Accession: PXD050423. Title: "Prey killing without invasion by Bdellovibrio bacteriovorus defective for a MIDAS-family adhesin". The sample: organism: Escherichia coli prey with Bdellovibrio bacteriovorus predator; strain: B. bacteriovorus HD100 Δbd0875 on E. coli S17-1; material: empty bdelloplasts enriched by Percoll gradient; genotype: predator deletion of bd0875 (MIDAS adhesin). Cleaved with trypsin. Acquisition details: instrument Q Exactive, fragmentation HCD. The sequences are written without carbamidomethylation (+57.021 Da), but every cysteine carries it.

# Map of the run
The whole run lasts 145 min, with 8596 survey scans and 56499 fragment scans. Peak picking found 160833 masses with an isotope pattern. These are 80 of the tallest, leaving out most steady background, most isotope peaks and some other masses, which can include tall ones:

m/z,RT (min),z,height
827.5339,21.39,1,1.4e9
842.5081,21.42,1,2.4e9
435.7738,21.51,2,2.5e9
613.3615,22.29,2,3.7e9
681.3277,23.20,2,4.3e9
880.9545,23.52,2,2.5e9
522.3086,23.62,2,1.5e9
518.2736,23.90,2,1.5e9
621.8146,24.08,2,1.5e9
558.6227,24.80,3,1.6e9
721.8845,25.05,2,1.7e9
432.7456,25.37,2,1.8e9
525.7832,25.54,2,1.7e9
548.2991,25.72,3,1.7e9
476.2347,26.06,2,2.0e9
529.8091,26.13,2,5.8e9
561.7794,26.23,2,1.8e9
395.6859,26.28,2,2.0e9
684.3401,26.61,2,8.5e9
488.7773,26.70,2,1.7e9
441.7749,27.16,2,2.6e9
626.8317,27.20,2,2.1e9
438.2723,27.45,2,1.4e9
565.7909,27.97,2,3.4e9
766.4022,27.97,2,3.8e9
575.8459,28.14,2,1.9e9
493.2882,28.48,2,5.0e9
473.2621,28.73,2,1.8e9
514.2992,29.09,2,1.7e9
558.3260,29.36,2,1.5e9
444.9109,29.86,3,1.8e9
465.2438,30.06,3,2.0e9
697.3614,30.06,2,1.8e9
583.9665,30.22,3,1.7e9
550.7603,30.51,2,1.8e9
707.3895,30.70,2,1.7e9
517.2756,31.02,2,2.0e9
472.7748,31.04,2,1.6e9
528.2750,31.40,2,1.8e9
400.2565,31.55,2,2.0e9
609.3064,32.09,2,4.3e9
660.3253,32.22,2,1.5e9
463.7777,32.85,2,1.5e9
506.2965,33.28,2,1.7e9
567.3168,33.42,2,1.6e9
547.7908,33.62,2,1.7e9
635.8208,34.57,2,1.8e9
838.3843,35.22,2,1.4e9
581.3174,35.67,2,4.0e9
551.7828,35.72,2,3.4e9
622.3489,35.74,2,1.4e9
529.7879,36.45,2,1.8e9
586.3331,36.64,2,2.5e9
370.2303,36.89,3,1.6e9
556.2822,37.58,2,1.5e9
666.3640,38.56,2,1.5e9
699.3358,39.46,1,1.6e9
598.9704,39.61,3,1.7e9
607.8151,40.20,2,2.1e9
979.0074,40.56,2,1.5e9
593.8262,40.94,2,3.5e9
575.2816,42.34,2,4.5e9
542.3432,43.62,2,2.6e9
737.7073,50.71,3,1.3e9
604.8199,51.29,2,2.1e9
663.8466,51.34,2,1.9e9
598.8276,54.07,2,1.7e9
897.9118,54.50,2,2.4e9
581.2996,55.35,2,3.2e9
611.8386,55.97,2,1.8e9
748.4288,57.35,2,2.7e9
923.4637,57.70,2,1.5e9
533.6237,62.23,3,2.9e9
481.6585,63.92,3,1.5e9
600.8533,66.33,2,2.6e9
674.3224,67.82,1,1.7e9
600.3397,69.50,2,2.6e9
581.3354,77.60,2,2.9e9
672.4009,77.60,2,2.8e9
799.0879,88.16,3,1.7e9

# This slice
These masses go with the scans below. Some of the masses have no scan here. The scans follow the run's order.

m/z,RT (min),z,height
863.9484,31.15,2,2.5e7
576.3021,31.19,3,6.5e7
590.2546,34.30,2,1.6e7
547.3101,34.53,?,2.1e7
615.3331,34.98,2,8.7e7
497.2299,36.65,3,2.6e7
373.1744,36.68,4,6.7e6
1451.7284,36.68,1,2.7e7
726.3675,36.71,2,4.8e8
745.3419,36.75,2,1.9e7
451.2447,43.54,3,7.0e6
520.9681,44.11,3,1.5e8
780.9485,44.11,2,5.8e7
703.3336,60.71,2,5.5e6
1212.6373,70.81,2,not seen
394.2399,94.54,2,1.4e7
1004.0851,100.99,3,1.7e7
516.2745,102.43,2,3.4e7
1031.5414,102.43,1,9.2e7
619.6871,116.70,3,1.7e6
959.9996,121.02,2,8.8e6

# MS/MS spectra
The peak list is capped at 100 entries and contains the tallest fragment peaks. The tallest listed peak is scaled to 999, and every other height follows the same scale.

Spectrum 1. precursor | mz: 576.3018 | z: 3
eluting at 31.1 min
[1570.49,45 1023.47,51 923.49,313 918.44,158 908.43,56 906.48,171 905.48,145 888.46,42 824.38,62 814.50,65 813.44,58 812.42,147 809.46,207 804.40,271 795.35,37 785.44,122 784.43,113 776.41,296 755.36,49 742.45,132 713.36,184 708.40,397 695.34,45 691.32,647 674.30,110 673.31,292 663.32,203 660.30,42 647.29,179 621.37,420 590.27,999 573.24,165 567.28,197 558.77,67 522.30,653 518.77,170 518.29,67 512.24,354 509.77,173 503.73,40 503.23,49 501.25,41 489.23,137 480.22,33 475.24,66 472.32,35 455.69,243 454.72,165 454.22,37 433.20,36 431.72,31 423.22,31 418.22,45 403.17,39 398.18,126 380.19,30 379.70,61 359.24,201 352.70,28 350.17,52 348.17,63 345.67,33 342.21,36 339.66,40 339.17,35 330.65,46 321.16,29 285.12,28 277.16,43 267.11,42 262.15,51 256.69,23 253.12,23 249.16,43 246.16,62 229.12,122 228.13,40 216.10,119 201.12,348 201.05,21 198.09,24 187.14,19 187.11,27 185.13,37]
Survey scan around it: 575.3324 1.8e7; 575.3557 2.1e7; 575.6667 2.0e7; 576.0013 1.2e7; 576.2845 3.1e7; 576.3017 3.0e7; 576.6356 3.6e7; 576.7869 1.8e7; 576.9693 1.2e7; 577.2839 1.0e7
Fragment annotation:
246.16  y2 +AR
359.24  y3 +I
522.30  y4 +Y
621.37  y5 +V
708.40  y6 +S
809.46  y7 +T
923.49  y8 +N
418.22  b4
475.24  b5 +G
590.27  b6 +D
691.32  b7 +T
804.40  b8 +L
918.44  b9 +N
342.21  y3-NH3
905.48  y8-H2O
229.12  b5-H2O^2+
573.24  b6-NH3
673.31  b7-H2O
663.32  a7
776.41  a8
185.13  internal IA
187.11  internal SV
198.09  internal NT-H2O
216.10  internal NT
228.13  internal LN
249.16  internal YI-CO
277.16  internal YI
350.17  internal SVY
Leading candidate: RGFGGDTLNTSVYIAR
P(correct): 0.99
Other contenders: none found

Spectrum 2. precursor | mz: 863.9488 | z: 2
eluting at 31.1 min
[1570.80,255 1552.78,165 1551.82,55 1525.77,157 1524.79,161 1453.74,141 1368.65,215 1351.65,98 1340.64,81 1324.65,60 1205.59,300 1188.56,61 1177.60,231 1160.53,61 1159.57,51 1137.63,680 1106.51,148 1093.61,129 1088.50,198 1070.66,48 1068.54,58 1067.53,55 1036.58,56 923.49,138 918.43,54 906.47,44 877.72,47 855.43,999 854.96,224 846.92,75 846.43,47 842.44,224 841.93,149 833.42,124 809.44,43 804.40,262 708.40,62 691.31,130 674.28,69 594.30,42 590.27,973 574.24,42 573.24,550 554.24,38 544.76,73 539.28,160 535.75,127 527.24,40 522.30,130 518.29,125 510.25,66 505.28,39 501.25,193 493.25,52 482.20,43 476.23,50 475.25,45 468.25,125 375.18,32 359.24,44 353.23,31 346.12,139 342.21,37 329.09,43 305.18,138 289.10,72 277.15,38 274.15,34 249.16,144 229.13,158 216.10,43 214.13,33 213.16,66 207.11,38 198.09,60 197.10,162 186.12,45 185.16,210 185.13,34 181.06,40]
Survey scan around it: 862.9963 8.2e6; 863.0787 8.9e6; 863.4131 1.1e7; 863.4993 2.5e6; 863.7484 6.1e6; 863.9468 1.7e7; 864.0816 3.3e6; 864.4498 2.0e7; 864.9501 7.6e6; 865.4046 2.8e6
The same neutral mass as scan 1, in a different charge state and at about the same time. Shared peaks include that scan's b7, b8, b9, y3, y4, y6, y7 and y8.
Fragment annotation:
359.24  y3 +IAR
522.30  y4 +Y
708.40  y6 +SV
809.44  y7 +T
923.49  y8 +N
1036.58  y9 +L
1137.63  y10 +T
1570.80  y15
214.13  b2 +RG
475.25  b5 +FGG
590.27  b6 +D
691.31  b7 +T
804.40  b8 +L
918.43  b9 +N
510.25  b10^2+ +T
1106.51  b11 +S
1205.59  b12 +V
1368.65  b13 +Y
1552.78  b15 +IA
229.13  y2-NH3
342.21  y3-NH3
505.28  y4-NH3
906.47  y8-NH3
197.10  b2-NH3
573.24  b6-NH3
674.28  b7-NH3
501.25  b10-H2O^2+
1088.50  b11-H2O
544.76  b11-H2O^2+
1188.56  b12-NH3
594.30  b12-H2O^2+
1177.60  a12
1524.79  a15
855.43  prec-NH3^2+
185.13  internal IA
198.09  internal NT-H2O
216.10  internal NT
249.16  internal YI-CO
277.15  internal YI
Leading candidate: RGFGGDTLNTSVYIAR
P(correct): 0.99
Other contenders: none found
Likely co-fragmented peptide: VICQGFTGSQGTFHSEQAIAYGTK, 3+, precursor 863.08. Ions: b2 213.16, y3 305.18, y4 468.25, y5 539.28, y12 1351.65

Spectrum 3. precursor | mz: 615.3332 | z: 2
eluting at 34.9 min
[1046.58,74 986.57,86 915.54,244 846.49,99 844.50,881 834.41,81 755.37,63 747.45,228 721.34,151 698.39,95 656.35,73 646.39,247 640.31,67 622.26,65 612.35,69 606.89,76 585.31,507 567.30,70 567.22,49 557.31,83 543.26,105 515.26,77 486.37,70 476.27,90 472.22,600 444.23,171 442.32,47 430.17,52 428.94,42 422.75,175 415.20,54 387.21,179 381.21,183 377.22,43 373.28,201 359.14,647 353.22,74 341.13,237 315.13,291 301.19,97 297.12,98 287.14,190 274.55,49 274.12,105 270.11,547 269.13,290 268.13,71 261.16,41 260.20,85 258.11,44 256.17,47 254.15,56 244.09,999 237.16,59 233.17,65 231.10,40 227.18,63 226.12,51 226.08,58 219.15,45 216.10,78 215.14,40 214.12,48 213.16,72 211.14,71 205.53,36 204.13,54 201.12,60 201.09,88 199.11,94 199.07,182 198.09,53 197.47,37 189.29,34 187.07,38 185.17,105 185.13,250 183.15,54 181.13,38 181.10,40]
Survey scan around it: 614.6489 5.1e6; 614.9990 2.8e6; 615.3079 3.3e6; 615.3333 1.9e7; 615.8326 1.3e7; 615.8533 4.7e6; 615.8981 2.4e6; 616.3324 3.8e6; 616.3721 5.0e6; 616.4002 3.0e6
Fragment annotation:
260.20  y2 +LK
373.28  y3 +L
486.37  y4 +I
747.45  y6 +TC
844.50  y7 +P
422.75  y7^2+
915.54  y8 +A
986.57  y9 +A
244.09  b3 +GDA
315.13  b4 +A
226.08  b3-H2O
297.12  b4-H2O
216.10  a3
287.14  a4
214.12  internal AAA
258.11  internal DAA
359.14  internal PTC
387.21  internal CIL
472.22  internal PTCI
585.31  internal PTCIL
698.39  internal PTCILL
Leading candidate: GDAAAPTCILLK
P(correct): 0.99
Other contenders: none found
Likely co-fragmented peptide: ALAESIGITVEK, 2+, precursor 615.85. Ions: b2 185.13, b3 256.17, y4 476.27, y8 846.49, y10 1046.58

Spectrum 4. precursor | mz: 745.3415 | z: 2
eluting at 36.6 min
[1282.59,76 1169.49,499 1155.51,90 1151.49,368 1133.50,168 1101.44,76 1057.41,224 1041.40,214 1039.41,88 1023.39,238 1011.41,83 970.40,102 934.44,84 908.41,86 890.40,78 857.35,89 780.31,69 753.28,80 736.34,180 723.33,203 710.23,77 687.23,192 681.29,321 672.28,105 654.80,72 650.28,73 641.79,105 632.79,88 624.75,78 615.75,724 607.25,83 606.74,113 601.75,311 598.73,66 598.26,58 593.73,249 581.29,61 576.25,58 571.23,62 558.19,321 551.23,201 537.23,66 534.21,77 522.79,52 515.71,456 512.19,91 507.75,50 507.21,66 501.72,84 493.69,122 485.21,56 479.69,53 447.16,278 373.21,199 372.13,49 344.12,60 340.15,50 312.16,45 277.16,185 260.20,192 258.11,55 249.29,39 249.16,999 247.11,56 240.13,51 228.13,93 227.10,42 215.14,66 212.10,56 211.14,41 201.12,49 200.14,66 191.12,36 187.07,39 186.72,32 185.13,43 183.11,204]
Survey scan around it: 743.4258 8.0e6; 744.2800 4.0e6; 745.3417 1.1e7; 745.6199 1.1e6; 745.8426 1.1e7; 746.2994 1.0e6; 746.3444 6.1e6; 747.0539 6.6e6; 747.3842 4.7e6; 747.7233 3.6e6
Fragment annotation:
260.20  y2 +IK
277.16  b2 +YL
558.19  b5 +GGE[Cation:Ca]
687.23  b6 +E
1101.44  b10
598.26  y11-H2O^2+
654.80  y12-H2O^2+
249.16  a2
736.34  prec-H2O^2+
228.13  internal LGG
Leading candidate: YLGGEELTEAEIK + a calcium ion in place of two protons (+37.947 Da) (site open)
P(correct): 0.35
Other contenders: none of these (confidence 0.65)

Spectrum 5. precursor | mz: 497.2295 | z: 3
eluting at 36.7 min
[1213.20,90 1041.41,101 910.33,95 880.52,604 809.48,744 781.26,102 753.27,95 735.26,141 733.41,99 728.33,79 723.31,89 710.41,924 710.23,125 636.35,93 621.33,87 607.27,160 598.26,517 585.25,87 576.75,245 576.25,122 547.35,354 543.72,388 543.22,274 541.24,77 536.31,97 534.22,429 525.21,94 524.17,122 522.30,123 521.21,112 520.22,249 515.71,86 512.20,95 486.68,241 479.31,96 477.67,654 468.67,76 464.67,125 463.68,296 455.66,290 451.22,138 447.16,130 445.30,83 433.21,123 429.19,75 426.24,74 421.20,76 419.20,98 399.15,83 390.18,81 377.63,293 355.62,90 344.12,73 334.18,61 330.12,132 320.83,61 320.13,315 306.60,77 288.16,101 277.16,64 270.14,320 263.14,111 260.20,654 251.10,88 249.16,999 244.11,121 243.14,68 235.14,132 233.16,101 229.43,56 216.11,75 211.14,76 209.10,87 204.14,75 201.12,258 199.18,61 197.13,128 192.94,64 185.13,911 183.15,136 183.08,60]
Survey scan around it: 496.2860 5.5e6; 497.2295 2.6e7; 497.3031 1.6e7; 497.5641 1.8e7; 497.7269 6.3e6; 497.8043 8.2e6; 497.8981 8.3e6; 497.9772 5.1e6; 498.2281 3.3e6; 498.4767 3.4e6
Fragment annotation: none made
Leading candidate: none found

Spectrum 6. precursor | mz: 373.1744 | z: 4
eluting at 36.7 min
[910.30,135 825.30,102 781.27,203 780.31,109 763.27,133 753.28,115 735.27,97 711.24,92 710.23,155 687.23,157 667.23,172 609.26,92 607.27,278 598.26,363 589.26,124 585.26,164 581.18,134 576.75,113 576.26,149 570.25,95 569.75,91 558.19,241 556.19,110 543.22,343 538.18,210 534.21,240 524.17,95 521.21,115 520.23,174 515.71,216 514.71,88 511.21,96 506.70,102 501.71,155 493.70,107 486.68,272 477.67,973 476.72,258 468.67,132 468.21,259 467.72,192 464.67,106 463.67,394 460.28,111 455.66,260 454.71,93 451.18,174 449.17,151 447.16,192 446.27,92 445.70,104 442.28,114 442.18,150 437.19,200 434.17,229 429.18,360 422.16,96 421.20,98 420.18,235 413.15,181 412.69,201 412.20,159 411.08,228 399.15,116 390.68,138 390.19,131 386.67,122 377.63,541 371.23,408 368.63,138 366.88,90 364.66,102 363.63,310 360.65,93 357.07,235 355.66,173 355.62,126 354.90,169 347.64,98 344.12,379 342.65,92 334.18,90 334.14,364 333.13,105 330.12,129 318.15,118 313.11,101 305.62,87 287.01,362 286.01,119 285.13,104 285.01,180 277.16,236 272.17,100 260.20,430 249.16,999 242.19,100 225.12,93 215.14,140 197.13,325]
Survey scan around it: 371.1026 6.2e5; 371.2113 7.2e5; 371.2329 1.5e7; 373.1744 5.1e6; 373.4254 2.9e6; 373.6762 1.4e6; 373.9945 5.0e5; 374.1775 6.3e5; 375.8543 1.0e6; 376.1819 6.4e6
Fragment annotation:
260.20  y2 +IK
460.28  y4 +AE
607.27  y11^2+
277.16  b2 +YL
334.18  b3 +G
558.19  b5 +GE[Cation:Ca]
687.23  b6 +E
242.19  y2-H2O
371.23  y3-H2O
569.75  y10-H2O^2+
570.25  y10-NH3^2+
598.26  y11-H2O^2+
249.16  a2
Leading candidate: YLGGEELTEAEIK plus a calcium ion in place of two protons (+37.947 Da), site not determined
P(correct): 0.90
Other contenders: none found

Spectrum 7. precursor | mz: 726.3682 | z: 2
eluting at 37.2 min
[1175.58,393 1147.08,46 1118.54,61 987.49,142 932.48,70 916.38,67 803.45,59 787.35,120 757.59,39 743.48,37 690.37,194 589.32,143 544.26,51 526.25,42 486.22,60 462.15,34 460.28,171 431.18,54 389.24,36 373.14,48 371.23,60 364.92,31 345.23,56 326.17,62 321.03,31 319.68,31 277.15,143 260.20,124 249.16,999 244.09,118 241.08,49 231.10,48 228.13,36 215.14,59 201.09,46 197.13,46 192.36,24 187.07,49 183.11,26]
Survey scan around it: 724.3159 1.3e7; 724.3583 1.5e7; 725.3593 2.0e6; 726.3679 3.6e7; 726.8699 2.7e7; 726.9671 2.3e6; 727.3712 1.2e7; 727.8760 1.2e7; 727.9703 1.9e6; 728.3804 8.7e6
Relative to scan 6, the neutral mass is about 37.95 Da lighter. The peaks in common include that scan's b2, y2 and y4.
Fragment annotation:
260.20  y2 +IK
389.24  y3 +E
460.28  y4 +A
589.32  y5 +E
690.37  y6 +T
803.45  y7 +L
932.48  y8 +E
1118.54  y10 +GE
1175.58  y11 +G
277.15  b2 +YL
371.23  y3-H2O
249.16  a2
187.07  internal GE
197.13  internal LT-H2O
201.09  internal EA
215.14  internal LT
228.13  internal LGG
231.10  internal TE
244.09  internal GGE
373.14  internal GGEE
431.18  internal TEAE
Leading candidate: YLGGEELTEAEIK
P(correct): 0.99
Other contenders: none found

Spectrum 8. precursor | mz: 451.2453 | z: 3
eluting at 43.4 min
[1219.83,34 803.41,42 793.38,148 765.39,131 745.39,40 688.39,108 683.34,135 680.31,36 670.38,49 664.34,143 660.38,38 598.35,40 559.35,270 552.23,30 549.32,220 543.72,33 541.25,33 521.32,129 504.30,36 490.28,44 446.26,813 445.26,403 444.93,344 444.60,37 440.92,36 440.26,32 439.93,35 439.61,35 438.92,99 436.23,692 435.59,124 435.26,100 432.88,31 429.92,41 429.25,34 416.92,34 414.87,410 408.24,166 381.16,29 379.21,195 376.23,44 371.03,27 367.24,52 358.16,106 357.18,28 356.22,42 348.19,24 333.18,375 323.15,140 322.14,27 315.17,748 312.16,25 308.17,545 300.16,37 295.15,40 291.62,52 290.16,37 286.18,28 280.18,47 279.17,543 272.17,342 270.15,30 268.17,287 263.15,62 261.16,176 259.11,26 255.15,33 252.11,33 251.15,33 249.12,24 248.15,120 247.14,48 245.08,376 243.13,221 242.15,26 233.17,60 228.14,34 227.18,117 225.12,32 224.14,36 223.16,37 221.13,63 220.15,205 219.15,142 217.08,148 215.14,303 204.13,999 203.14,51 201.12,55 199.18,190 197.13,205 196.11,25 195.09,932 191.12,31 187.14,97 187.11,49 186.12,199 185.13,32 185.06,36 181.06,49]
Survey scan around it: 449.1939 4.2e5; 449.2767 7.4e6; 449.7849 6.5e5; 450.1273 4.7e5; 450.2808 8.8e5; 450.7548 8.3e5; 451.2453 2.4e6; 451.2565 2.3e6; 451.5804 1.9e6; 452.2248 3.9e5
Fragment annotation:
204.13  y2 +GK
333.18  y3 +E
446.26  y4 +L
559.35  y5 +I
280.18  y5^2+
688.39  y6 +E
803.41  y7 +D
195.09  b2 +GH
308.17  b3 +I
379.21  b4 +A
436.23  b5 +G
549.32  b6 +I
664.34  b7 +D
793.38  b8 +E
186.12  y2-H2O
187.11  y2-NH3
315.17  y3-H2O
670.38  y6-H2O
290.16  b3-H2O
408.24  a5
521.32  a6
765.39  a8
185.13  internal IA
199.18  internal IL-CO
215.14  internal EI-CO
217.08  internal DE-CO
223.16  internal HI-CO
225.12  internal EI-H2O
227.18  internal IL
242.15  internal IAG
243.13  internal EI
245.08  internal DE
251.15  internal HI
356.22  internal EIL
358.16  internal IDE
Leading candidate: GHIAGIDEILEGK
P(correct): 0.99
Other contenders: none found

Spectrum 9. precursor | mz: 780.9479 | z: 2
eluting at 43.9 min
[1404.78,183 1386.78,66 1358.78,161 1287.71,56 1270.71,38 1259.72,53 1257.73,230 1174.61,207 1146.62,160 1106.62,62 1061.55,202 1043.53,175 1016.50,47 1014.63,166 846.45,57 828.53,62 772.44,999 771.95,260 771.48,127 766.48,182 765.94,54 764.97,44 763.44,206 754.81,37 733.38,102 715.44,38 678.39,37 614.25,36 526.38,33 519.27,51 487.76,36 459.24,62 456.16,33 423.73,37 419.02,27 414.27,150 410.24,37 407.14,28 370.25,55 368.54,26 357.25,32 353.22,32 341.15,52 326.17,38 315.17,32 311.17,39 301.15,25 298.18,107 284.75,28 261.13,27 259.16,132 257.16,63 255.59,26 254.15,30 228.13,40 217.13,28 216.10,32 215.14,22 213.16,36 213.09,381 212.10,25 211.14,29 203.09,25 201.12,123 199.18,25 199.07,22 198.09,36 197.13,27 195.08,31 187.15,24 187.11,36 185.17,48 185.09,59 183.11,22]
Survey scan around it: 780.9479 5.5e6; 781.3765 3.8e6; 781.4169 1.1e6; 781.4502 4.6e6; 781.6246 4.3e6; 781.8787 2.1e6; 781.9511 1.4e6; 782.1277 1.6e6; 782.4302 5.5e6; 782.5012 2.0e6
Fragment annotation:
715.44  y7
828.53  y8 +L
1014.63  y10 +SV
1257.73  y13 +GGE
1404.78  y14 +F
733.38  b7
846.45  b8 +L
423.73  b8^2+
459.24  b9^2+ +A
487.76  b10^2+ +G
1061.55  b11 +S
1174.61  b12 +I
1287.71  b13 +I
1386.78  b14 +V
257.16  y2-NH3
370.25  y3-NH3
1043.53  b11-H2O
1146.62  a12
1259.72  a13
1358.78  a14
771.95  prec-H2O^2+
772.44  prec-NH3^2+
183.11  internal SI-H2O
185.17  internal VL-CO
187.11  internal SV
198.09  internal AGS-H2O
201.12  internal SI
213.16  internal VL
216.10  internal AGS
Leading candidate: RFGGESVLAGSIIVR
P(correct): 0.99
Other contenders: none found

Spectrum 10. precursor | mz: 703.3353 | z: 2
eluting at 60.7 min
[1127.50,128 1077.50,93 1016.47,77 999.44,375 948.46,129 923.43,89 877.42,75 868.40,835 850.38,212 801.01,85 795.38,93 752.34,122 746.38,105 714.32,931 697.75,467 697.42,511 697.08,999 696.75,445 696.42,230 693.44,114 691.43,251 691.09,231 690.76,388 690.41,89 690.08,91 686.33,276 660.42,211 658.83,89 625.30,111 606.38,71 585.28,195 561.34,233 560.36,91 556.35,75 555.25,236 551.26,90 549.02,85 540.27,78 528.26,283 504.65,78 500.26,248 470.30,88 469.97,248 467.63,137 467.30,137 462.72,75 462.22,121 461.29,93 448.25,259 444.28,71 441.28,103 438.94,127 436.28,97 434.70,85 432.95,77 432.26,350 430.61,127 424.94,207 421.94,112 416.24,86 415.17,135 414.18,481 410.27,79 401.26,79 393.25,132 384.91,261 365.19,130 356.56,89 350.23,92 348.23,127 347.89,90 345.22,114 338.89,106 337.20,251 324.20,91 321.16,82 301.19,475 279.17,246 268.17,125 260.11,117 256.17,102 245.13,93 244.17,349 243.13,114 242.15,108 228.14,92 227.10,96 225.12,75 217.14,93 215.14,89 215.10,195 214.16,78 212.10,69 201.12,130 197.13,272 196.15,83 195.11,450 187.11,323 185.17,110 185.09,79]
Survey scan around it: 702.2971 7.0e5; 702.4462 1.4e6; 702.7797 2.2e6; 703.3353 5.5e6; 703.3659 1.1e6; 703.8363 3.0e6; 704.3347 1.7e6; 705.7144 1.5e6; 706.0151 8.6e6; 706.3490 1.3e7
Fragment annotation:
279.17  y2 +LF
228.14  b3 +LGG
365.19  b4 +H
528.26  b5 +Y
585.28  b6 +G
714.32  b7 +E
868.40  b9 +PG
434.70  b9^2+
999.44  b10 +M
1127.50  b11 +Q
850.38  b9-H2O
337.20  a4
500.26  a5
686.33  a7
414.18  internal PGMQ
415.17  internal GGHY
Leading candidate: LGGHYGEPGMQLF
P(correct): 0.99
Other contenders: none found

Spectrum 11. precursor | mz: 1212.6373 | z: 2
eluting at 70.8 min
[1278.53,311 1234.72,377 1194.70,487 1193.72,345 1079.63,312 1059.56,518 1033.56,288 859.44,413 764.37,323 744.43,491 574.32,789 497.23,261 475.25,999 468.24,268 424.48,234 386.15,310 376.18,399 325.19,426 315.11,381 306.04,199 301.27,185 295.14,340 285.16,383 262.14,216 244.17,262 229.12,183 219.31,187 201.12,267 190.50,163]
Fragment annotation:
262.14  y2 +DK
376.18  y3 +N
475.25  y4 +V
574.32  y5 +V
744.43  y7 +GI
859.44  y8 +D
1059.56  y10 +TV
201.12  b2 +TV
468.24  b5-NH3
285.16  internal NGL
325.19  internal PVQ
Leading candidate: TVNGLEPVQQGEITVDGIVVNDK
P(correct): 0.90
Other contenders: none found

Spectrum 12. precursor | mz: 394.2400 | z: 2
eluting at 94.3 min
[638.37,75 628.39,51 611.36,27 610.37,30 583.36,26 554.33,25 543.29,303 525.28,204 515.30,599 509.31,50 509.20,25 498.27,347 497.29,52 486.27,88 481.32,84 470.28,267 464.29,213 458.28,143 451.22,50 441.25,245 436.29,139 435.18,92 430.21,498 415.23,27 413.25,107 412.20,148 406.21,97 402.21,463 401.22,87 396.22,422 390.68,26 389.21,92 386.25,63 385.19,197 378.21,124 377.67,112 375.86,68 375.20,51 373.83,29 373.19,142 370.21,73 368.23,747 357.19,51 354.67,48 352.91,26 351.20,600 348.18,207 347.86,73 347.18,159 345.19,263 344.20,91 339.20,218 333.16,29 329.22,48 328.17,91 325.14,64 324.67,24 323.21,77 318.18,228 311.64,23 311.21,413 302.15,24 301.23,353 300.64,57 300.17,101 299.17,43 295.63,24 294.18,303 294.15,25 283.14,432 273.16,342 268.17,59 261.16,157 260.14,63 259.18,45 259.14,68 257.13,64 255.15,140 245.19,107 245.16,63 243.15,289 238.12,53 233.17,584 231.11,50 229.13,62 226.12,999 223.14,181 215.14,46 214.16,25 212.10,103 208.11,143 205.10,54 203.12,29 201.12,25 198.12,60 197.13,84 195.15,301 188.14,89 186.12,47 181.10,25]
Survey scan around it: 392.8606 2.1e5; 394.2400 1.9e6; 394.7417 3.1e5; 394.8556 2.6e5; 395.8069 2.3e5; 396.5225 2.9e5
Fragment annotation:
245.19  y2 +LL
261.16  b2 +FI
318.18  b3 +G
415.23  b4 +P
486.27  b5 +A
543.29  b6 +G
525.28  b6-H2O
638.37  b7-H2O
233.17  a2
458.28  a5
515.30  a6
Leading candidate: FIGPAGLL
P(correct): 0.45
Other contenders: none of these (confidence 0.55)

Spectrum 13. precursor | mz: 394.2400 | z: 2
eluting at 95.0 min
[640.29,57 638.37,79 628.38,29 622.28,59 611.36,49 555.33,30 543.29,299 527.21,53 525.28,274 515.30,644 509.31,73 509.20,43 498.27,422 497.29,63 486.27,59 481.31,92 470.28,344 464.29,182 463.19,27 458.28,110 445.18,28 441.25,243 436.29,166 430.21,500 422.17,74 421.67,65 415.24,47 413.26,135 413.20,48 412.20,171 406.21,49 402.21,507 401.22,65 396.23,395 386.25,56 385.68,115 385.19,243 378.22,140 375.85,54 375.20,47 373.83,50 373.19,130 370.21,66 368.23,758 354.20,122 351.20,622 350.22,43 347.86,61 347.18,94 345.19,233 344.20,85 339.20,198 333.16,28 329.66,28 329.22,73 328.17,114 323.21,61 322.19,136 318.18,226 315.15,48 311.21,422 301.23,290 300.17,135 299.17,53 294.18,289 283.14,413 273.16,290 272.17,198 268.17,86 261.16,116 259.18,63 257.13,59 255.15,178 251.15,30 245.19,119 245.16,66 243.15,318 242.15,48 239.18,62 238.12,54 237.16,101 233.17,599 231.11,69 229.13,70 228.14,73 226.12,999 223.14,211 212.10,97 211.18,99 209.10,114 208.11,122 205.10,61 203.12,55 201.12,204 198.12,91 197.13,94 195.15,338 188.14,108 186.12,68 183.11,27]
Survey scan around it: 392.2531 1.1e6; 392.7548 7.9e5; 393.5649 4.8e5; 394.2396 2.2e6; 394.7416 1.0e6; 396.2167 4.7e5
Fragment annotation:
245.19  y2 +LL
261.16  b2 +FI
318.18  b3 +G
415.24  b4 +P
486.27  b5 +A
543.29  b6 +G
300.17  b3-H2O
525.28  b6-H2O
638.37  b7-H2O
233.17  a2
458.28  a5
515.30  a6
Leading candidate: FIGPAGLL
P(correct): 0.45
Other contenders: none of these (confidence 0.55)

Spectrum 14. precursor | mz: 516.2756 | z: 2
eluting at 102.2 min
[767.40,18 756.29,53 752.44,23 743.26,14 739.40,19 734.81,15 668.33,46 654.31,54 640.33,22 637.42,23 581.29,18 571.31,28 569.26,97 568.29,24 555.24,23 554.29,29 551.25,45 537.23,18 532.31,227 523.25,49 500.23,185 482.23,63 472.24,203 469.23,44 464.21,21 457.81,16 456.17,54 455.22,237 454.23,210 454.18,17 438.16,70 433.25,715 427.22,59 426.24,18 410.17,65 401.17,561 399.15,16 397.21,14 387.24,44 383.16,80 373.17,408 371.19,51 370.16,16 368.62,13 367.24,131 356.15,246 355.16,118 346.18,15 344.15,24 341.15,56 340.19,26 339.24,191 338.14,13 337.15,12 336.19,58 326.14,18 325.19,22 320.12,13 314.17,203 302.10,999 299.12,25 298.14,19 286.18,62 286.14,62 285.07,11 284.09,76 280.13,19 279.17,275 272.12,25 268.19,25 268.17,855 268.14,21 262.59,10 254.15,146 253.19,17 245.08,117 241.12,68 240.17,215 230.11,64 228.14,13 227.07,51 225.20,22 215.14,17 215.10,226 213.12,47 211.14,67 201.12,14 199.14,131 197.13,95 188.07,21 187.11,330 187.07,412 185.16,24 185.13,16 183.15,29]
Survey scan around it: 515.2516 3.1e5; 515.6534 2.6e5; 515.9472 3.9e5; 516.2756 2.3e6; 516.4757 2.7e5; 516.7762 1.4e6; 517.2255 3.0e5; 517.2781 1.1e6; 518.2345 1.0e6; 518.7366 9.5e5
Fragment annotation:
279.17  y2 +LF
336.19  y3 +G
433.25  y4 +P
532.31  y5 +V
187.07  b2 +GE
302.10  b3 +D
401.17  b4 +V
500.23  b5 +V
284.09  b3-H2O
383.16  b4-H2O
482.23  b5-H2O
581.29  b6-H2O
373.17  a4
472.24  a5
254.15  internal VPG
268.17  internal PGL
314.17  internal DVV
326.14  internal EDV-H2O
344.15  internal EDV
367.24  internal VPGL
Leading candidate: GEDVVVPGLF
P(correct): 0.99
Other contenders: none found

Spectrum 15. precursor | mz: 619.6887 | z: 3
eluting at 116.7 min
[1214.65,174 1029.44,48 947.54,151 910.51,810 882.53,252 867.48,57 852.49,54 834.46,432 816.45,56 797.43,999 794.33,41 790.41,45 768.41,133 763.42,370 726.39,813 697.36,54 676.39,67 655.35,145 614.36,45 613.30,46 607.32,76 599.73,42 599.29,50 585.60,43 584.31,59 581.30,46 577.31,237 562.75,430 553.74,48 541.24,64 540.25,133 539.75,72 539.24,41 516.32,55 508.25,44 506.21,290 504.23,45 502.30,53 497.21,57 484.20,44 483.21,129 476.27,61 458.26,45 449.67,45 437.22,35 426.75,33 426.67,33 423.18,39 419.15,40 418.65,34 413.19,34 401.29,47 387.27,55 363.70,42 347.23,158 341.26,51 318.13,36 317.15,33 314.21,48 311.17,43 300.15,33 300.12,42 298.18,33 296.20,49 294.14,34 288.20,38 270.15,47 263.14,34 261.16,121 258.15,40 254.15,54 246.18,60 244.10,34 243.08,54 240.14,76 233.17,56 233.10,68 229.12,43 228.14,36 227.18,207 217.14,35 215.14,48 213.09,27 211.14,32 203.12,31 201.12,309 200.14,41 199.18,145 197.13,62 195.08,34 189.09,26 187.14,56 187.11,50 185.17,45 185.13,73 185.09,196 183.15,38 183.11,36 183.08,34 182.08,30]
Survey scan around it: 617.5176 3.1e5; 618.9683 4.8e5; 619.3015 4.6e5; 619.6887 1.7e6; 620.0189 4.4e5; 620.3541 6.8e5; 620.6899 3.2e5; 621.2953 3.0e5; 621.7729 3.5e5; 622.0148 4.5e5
Fragment annotation:
347.23  y3 +SLK
476.27  y4 +E
577.31  y5 +T
676.39  y6 +V
763.42  y7 +S
834.46  y8 +A
947.54  y9 +I
726.39  b8
363.70  b8^2+
797.43  b9 +A
910.51  b10 +I
458.26  y4-H2O
816.45  y8-H2O
183.11  internal VT-H2O
185.13  internal AL
187.11  internal SV
199.18  internal II-CO
201.12  internal VT
227.18  internal II
229.12  internal LD
240.14  internal ASV-H2O
258.15  internal ASV
300.15  internal ALD
Leading candidate: AAAGRALDAIIASVTESLK
P(correct): 0.99
Other contenders: none found

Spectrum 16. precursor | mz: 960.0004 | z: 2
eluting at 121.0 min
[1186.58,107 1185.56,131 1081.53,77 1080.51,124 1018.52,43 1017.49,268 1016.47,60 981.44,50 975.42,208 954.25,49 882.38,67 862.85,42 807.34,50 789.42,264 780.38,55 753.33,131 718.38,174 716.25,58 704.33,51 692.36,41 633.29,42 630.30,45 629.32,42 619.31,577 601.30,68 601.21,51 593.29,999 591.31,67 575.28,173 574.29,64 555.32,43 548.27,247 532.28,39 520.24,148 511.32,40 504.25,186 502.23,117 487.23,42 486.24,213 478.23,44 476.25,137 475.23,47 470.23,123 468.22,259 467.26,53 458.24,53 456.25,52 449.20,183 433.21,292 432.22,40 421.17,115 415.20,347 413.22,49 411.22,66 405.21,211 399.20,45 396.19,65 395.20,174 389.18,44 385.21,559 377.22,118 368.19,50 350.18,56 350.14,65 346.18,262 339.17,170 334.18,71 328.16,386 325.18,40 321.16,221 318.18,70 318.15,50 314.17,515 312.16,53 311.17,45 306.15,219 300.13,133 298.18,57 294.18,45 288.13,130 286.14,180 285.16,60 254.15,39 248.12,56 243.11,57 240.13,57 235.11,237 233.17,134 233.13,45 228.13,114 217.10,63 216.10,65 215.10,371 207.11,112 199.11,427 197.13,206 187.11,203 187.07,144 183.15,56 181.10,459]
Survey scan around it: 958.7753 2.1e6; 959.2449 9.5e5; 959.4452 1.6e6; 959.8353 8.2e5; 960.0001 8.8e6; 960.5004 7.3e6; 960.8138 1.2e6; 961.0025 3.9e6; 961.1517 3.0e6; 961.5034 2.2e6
Fragment annotation:
248.12  y3 +SAA
395.20  y4 +F
593.29  y6 +PT
692.36  y7 +V
789.42  y8 +P
215.10  b2 +DV
314.17  b3 +V
385.21  b4 +A
548.27  b5 +Y
619.31  b6 +A
718.38  b7 +V
1017.49  b10 +QNG
478.23  y5-H2O
575.28  y6-H2O
601.30  b6-H2O
187.11  a2
591.31  a6
285.16  internal NGI
294.18  internal PVP
298.18  internal VPT
300.13  internal QNG
306.15  internal AYA
328.16  internal PTF-H2O
334.18  internal VAY
346.18  internal PTF
399.20  internal VQNG
405.21  internal VAYA
413.22  internal AVQN
433.21  internal PTFS
504.25  internal PTFSA
Leading candidate: DVVAYAVQNGIPVPTFSAA
P(correct): 0.99
Other contenders: none found

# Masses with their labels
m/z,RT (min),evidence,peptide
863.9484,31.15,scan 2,RGFGGDTLNTSVYIAR
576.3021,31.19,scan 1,RGFGGDTLNTSVYIAR
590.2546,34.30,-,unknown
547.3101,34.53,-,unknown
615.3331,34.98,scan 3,GDAAAPTCILLK
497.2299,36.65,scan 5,unknown
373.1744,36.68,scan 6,"YLGGEELTEAEIK, carrying a calcium ion in place of two protons (+37.947 Da) at an undetermined site"
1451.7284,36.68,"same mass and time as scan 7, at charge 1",YLGGEELTEAEIK
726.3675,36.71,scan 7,YLGGEELTEAEIK
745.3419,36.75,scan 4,"YLGGEELTEAEIK and a calcium ion in place of two protons (+37.947 Da), position not fixed by the fragments (only a guess)"
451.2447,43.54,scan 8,GHIAGIDEILEGK
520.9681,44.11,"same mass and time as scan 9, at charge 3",RFGGESVLAGSIIVR
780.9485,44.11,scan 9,RFGGESVLAGSIIVR
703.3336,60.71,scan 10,LGGHYGEPGMQLF
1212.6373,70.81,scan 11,TVNGLEPVQQGEITVDGIVVNDK
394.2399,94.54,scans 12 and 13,FIGPAGLL (only a guess)
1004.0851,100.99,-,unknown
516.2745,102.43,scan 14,GEDVVVPGLF
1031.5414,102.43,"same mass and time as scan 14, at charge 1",GEDVVVPGLF
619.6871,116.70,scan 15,AAAGRALDAIIASVTESLK
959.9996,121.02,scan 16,DVVAYAVQNGIPVPTFSAA